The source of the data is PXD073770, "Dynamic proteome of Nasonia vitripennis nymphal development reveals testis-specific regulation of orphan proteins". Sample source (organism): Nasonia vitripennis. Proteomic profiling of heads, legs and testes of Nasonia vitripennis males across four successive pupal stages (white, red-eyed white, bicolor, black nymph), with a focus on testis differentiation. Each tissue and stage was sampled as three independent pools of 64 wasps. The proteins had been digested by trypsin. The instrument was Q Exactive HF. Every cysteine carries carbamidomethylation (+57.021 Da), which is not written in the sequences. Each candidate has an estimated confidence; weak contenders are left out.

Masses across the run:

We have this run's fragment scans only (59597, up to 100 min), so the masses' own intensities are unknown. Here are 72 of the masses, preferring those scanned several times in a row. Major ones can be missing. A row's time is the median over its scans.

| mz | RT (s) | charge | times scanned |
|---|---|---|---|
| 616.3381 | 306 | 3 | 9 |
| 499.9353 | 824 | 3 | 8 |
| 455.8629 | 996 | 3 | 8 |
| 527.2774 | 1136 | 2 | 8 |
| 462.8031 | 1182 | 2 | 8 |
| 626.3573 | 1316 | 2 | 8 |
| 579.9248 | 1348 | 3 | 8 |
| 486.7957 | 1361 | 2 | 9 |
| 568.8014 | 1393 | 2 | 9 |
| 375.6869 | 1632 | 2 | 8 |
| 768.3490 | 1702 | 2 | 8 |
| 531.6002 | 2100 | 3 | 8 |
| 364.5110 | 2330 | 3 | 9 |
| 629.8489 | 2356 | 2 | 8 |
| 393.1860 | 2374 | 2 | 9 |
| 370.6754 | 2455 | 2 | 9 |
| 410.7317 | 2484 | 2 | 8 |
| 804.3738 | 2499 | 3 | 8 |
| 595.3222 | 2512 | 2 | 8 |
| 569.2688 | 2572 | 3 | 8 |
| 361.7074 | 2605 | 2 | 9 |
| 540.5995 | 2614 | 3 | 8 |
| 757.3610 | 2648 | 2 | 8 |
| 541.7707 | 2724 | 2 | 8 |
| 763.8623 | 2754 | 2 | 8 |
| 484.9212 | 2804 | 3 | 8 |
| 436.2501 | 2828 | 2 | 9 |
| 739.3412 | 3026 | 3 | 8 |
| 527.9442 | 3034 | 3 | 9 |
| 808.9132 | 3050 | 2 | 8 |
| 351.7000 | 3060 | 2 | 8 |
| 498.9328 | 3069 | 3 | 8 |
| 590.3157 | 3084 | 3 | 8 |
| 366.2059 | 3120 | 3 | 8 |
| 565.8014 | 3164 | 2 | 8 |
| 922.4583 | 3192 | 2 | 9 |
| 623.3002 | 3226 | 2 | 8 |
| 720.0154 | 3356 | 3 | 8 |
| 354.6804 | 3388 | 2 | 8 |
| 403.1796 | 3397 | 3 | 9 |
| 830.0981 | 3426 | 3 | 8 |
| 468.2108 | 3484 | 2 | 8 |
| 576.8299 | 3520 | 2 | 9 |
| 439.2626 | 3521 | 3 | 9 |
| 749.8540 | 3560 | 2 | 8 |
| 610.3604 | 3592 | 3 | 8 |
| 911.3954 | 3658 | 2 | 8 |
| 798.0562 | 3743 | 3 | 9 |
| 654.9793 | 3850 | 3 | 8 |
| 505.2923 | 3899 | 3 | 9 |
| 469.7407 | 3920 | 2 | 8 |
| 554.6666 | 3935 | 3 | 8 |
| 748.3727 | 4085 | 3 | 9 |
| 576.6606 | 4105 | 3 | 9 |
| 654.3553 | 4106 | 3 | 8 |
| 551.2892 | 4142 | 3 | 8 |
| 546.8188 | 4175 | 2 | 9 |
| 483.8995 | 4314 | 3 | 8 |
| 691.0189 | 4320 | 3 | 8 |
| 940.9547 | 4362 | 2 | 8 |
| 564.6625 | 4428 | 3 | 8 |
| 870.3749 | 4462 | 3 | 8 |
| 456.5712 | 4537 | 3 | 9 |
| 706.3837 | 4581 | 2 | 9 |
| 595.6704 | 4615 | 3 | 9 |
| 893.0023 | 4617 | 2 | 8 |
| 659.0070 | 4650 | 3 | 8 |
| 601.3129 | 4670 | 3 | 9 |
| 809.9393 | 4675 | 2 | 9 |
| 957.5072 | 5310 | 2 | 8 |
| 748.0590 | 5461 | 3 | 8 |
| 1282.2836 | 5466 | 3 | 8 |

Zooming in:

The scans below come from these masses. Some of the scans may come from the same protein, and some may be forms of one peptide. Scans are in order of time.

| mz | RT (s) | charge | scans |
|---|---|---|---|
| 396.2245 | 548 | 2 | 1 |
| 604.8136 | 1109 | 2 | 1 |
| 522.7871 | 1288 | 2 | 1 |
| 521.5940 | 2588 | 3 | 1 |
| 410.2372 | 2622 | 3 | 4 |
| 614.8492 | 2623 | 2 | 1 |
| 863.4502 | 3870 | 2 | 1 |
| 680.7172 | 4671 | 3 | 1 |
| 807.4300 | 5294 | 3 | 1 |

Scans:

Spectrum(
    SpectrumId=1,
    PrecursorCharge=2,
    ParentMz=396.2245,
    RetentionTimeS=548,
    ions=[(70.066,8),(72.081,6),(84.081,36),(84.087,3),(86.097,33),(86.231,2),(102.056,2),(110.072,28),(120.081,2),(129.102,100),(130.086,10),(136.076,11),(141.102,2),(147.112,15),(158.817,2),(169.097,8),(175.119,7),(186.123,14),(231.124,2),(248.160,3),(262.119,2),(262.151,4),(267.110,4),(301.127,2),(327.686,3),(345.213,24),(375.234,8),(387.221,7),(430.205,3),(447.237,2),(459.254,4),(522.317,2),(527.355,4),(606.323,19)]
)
Rank 1: GKFNPTK [99%]
From: G domain-containing protein (100119416, A0A7M7G4G5)
Ion assignments:
70.07 imm(P)
84.08 imm(K-NH3)
120.08 imm(F)
129.10 y1-H2O
130.09 y1-NH3
147.11 y1
169.10 b2-NH3
186.12 b2
248.16 y2
345.21 y3
387.22 parent-H2O^2
430.21 b4-NH3
447.24 b4
459.25 y4
606.32 y5

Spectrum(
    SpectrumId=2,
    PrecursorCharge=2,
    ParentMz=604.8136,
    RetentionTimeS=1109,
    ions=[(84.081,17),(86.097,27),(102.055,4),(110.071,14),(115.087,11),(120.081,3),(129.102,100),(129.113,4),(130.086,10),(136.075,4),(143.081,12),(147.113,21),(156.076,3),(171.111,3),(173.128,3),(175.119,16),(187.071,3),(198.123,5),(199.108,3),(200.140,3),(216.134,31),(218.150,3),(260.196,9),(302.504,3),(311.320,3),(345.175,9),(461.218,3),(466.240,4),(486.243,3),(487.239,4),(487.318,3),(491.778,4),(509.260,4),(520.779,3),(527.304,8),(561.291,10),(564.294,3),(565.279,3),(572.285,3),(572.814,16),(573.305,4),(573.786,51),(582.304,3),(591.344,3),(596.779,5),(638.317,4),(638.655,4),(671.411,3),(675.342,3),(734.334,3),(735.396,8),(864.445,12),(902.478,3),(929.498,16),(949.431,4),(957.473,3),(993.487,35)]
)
Rank 1: SKEETM(+15.99)NILK [99%]
From: G domain-containing protein (100119416, A0A7M7G4G5)
Ion assignments:
84.08 imm(K-NH3)
86.10 imm(L/I)
102.06 imm(E)
129.10 y1-H2O
130.09 y1-NH3
147.11 y1
198.12 b2-H2O
199.11 b2-NH3
216.13 b2
260.20 y2
345.18 b3
487.32 y4
561.29 y9^2
572.81 parent-CH4SO^2
735.40 y6
864.45 y7
949.43 b8
993.49 y8

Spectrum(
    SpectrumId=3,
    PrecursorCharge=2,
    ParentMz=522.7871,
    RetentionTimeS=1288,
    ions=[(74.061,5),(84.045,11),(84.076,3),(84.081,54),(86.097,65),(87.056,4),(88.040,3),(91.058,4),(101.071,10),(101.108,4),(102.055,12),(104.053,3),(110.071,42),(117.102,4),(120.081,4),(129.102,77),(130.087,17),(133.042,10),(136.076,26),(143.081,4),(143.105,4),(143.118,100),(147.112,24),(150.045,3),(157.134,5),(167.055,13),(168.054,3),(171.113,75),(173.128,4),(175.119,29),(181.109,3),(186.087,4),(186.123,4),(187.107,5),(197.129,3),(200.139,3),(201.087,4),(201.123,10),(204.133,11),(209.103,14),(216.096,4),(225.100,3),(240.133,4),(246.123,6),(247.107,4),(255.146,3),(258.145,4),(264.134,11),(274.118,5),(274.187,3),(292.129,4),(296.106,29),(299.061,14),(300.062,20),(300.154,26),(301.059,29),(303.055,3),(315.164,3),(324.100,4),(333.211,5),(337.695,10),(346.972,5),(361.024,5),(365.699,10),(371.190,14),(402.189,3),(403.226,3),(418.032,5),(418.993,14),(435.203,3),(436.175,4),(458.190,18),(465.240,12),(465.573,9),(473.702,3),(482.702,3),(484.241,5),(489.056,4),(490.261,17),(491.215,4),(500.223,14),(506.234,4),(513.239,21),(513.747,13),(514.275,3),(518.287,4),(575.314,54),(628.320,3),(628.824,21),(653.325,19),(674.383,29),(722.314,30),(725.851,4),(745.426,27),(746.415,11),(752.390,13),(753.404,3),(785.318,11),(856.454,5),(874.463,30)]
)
Rank 1: AVEAVGNASVK [99%]
From: G domain-containing protein (100119416, A0A7M7G4G5)
Ion assignments:
84.05 imm(E-H2O)
84.08 imm(K-NH3)
87.06 imm(N)
101.11 imm(K)
102.06 imm(E)
129.10 y1-H2O
130.09 y1-NH3
143.12 a2
147.11 y1
171.11 b2
240.13 int ASV-H2O
258.15 int ASV
300.15 b3
333.21 y3
337.70 y7^2
371.19 b4
514.28 parent-NH3^2
518.29 y5
575.31 y6
674.38 y7
745.43 y8
856.45 y9-H2O
874.46 y9

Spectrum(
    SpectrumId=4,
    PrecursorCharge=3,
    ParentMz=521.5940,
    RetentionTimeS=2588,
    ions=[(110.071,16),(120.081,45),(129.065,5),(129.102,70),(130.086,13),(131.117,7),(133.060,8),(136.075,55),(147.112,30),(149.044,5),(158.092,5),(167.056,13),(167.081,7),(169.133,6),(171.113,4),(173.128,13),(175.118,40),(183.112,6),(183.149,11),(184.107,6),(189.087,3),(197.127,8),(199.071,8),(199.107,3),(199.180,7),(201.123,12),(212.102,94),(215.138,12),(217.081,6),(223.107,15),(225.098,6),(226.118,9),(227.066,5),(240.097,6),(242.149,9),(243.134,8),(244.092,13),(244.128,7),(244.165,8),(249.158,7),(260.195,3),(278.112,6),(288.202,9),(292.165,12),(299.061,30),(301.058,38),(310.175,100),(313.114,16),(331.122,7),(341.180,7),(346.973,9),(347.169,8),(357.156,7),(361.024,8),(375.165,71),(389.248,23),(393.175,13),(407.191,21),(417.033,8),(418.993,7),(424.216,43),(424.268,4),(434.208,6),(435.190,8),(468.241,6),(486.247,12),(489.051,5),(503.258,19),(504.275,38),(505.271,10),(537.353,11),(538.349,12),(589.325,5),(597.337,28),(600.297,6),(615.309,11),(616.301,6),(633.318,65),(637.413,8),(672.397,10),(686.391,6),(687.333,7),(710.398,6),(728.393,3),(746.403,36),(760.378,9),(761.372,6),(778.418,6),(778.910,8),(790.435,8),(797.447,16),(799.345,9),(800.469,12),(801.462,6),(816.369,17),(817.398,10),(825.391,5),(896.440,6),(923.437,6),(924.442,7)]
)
Rank 1: DKIENSEIEDTLR via the M+1 peak [99%]
From: G domain-containing protein (100119416, A0A7M7G4G5)
Ion assignments:
158.09 y1-NH3
175.12 y1
226.12 b2-H2O
244.13 b2
288.20 y2
313.11 int ENS-H2O
331.12 int ENS
389.25 y3
468.24 b4-H2O
504.28 y4
600.30 b5
615.31 y5-H2O
633.32 y5
687.33 b6
728.39 y6-H2O
746.40 y6
799.35 b7-NH3
816.37 b7

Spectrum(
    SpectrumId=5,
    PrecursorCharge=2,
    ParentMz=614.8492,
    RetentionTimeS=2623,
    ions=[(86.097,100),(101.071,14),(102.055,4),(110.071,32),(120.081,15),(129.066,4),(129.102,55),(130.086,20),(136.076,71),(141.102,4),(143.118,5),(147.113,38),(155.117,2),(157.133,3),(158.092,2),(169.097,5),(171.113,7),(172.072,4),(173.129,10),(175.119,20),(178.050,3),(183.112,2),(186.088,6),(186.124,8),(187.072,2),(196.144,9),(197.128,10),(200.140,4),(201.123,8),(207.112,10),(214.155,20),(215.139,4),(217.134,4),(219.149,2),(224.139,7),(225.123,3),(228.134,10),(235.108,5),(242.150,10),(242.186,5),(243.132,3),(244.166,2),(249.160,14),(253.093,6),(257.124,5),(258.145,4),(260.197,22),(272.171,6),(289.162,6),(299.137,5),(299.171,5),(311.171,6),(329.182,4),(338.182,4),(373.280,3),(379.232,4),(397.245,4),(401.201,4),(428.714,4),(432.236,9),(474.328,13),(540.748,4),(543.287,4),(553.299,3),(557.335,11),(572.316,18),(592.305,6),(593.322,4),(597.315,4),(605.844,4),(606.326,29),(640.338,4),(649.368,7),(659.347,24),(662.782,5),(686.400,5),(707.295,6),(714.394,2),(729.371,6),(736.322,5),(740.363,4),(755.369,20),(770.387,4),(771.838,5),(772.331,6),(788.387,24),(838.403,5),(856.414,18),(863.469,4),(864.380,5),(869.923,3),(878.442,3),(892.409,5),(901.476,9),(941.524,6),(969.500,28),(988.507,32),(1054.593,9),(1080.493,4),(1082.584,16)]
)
Rank 1: DATRVPDTLLK [99%]
From: G domain-containing protein (100119416, A0A7M7G4G5)
Ion assignments:
86.10 imm(L/I)
129.10 y1-H2O
130.09 y1-NH3
147.11 y1
187.07 b2
242.19 y2-H2O
260.20 y2
373.28 y3
428.71 b8^2
474.33 y4
543.29 b5
557.34 y10^2
605.84 parent-H2O^2
640.34 b6
755.37 b7
838.40 b8-H2O
856.41 b8
969.50 b9
1054.59 a10
1082.58 b10
Looks chimeric with: LGQAFDESTGKCDWAR (3+, m/z 614.28): b2 171.11, y1 175.12, b3 299.17, y3 432.24, y5 707.30, y7 892.41, y9 1080.49

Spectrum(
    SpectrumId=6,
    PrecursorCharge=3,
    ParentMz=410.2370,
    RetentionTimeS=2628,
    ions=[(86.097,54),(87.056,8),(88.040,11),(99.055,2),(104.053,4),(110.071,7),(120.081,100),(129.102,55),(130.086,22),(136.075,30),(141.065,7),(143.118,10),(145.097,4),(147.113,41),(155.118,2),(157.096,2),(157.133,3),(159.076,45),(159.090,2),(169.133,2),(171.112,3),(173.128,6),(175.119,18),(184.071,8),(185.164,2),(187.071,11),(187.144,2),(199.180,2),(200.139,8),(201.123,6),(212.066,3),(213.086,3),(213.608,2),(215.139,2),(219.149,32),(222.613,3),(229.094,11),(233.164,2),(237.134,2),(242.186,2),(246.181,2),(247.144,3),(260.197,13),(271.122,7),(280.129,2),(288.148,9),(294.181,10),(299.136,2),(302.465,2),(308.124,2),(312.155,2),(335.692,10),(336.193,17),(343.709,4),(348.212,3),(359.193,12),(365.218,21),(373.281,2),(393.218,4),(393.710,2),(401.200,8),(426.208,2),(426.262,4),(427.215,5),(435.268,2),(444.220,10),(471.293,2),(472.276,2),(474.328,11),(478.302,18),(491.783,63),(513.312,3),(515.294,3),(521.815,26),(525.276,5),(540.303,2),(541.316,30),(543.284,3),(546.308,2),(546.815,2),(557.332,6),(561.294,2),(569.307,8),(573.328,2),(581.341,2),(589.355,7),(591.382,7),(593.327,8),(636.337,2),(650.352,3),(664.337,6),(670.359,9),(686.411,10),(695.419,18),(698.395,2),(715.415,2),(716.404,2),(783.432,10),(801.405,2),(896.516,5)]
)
Same neutral mass as scan 5, in a different charge state and at about the same time. Shared peaks include that scan's b2, b5, y1, y2, y3, y4 and y10^2.
Rank 1: DATRVPDTLLK [90%]
From: G domain-containing protein (100119416, A0A7M7G4G5)
Ion assignments:
86.10 imm(L/I)
88.04 a1
129.10 y1-H2O
130.09 y1-NH3
147.11 y1
159.08 a2
187.07 b2
187.14 y3^2
213.61 b4-H2O^2
222.61 b4^2
242.19 y2-H2O
260.20 y2
312.16 int VPD
343.71 y6^2
348.21 y9^3
373.28 y3
426.21 b4-H2O
427.22 int PDTL
444.22 b4
471.29 y8^2
474.33 y4
515.29 a5
521.82 y9^2
525.28 b5-H2O
540.30 int PDTLL
543.28 b5
557.33 y10^2
589.36 y5
686.41 y6

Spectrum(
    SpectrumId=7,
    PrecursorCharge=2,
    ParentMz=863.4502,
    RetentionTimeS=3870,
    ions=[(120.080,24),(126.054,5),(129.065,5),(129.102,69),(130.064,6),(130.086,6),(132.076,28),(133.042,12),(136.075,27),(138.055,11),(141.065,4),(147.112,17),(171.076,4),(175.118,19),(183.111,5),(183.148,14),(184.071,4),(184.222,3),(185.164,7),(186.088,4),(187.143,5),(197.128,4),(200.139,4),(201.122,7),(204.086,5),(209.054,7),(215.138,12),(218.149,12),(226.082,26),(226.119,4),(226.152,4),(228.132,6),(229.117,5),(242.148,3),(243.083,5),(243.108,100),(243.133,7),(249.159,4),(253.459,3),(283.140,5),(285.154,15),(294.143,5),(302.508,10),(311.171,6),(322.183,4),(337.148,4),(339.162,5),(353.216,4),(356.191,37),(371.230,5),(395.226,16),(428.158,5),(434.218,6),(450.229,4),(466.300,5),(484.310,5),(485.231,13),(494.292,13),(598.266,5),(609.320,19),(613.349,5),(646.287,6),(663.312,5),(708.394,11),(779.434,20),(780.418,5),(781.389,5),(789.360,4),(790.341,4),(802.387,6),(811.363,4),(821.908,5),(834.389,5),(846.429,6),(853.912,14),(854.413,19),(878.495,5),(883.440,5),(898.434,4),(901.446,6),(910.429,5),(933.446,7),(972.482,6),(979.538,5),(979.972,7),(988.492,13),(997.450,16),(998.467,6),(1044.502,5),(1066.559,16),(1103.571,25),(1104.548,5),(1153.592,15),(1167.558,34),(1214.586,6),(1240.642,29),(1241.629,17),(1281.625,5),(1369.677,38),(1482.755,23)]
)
Rank 1: NQIESSSTVAVDVFTK via the M+1 peak [90%]
From: G domain-containing protein (100119416, A0A7M7G4G5)
Ion assignments:
120.08 imm(F)
129.10 y1-H2O
130.09 y1-NH3
147.11 y1
183.11 int TV-H2O
201.12 int TV
215.14 int IE-CO
226.08 b2-NH3
242.15 int QI
243.11 b2
243.13 int IE
339.16 b3-NH3
356.19 b3
395.23 y3
485.23 b4
494.29 y4
609.32 y5
708.39 y6
779.43 y7
853.91 parent-H2O^2
854.41 parent-NH3^2
878.50 y8
979.54 y9
1066.56 y10
1153.59 y11
1240.64 y12
1369.68 y13
1482.76 y14

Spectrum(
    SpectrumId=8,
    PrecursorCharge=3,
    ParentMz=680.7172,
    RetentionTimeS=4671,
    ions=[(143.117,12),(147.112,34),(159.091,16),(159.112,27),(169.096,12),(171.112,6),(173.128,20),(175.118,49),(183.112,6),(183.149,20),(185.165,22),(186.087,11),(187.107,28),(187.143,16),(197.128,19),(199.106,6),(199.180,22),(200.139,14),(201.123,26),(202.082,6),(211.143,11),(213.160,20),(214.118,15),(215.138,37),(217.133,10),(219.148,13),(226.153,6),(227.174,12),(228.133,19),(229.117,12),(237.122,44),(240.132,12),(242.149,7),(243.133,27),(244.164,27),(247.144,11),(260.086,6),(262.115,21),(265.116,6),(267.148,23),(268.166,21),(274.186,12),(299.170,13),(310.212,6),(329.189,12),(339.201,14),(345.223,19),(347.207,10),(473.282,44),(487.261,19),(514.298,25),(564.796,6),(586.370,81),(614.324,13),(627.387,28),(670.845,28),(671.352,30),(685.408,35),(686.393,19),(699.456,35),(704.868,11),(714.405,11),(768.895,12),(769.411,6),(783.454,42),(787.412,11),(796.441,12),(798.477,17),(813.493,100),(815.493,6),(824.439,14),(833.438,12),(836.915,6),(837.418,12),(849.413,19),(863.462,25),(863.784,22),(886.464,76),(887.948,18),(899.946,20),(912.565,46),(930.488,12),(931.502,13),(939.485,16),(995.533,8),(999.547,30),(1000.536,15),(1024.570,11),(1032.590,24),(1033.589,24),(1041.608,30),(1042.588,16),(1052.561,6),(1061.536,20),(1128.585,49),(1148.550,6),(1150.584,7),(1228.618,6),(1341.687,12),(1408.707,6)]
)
Rank 1: KATGGVISGDIEVNLLQAVR [99%]
From: G domain-containing protein (100119416, A0A7M7G4G5)
Ion assignments:
175.12 y1
183.11 b2-NH3
200.14 b2
214.12 int GGV
260.09 int SGD
274.19 y2
299.17 int QAV
345.22 y3
473.28 y4
514.30 b6
564.80 b12^2
586.37 y5
614.32 b13^2
627.39 b7
671.35 b14^2
699.46 y6
714.41 b8
813.49 y7
886.46 b10
912.57 y8
999.55 b11
1024.57 y9-NH3
1041.61 y9
1128.59 b12
1341.69 b14

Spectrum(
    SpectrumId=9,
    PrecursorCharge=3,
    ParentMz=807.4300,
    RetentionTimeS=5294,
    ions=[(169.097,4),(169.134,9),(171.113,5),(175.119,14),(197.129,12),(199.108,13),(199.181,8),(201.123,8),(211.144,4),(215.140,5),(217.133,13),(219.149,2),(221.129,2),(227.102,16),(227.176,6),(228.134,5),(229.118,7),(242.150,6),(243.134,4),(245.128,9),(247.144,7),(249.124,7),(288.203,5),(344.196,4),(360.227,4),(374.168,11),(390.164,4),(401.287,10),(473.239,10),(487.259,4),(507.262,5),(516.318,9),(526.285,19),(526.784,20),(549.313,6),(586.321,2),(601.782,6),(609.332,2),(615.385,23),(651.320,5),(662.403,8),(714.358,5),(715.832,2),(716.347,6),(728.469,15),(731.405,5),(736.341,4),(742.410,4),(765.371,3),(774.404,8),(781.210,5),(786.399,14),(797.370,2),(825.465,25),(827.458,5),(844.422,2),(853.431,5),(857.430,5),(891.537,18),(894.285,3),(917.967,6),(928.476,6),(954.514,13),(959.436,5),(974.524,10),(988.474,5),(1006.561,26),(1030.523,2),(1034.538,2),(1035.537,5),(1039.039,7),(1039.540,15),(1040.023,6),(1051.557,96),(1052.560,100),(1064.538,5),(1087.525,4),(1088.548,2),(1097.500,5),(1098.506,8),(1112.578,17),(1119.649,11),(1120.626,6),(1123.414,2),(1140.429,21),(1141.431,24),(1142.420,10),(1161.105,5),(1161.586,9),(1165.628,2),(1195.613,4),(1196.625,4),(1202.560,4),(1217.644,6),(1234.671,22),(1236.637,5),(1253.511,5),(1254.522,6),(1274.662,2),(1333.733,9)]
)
Rank 1: VPFEIEEDKVDIDYLVDILR [90%]
From: G domain-containing protein (100119416, A0A7M7G4G5)
Ion assignments:
169.13 a2
175.12 y1
197.13 b2
288.20 y2
344.20 b3
374.17 int PFE
401.29 y3
473.24 b4
487.26 int PFEI
516.32 y4
586.32 b5
609.33 y10-NH3^2
615.39 y5
651.32 b11^2
728.47 y6
731.41 y12^2
765.37 b13^2
774.40 y19^3
844.42 b7
891.54 y7
917.97 y15^2
959.44 b8
974.52 y16^2
1006.56 y8
1030.52 y17-NH3^2
1039.04 y17^2
1039.54 y17^2 iso1
1087.53 b9
1112.58 y18^2
1119.65 y9
1161.11 y19^2
1217.64 y10-NH3
1234.67 y10
1333.73 y11

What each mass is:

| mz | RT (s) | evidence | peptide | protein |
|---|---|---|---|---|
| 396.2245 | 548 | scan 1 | GKFNPTK | G domain-containing protein (A0A7M7G4G5) |
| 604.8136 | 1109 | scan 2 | SKEETM(+15.99)NILK | G domain-containing protein (A0A7M7G4G5) |
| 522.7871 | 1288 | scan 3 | AVEAVGNASVK | G domain-containing protein (A0A7M7G4G5) |
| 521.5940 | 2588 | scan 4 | DKIENSEIEDTLR via the M+1 peak | G domain-containing protein (A0A7M7G4G5) |
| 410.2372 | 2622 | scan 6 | DATRVPDTLLK | G domain-containing protein (A0A7M7G4G5) |
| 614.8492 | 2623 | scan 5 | DATRVPDTLLK | G domain-containing protein (A0A7M7G4G5) |
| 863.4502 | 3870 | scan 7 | NQIESSSTVAVDVFTK via the M+1 peak | G domain-containing protein (A0A7M7G4G5) |
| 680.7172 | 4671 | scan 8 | KATGGVISGDIEVNLLQAVR | G domain-containing protein (A0A7M7G4G5) |
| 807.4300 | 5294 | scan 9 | VPFEIEEDKVDIDYLVDILR | G domain-containing protein (A0A7M7G4G5) |

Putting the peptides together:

- Scans 1, 2, 3, 4, 5, 6, 7, 8 and 9: 8 peptides of G domain-containing protein (100119416, A0A7M7G4G5). These scans cover residues 9-18, 73-79, 196-215, 249-279, 351-366, 379-391 and 491-501 of its 518 residues.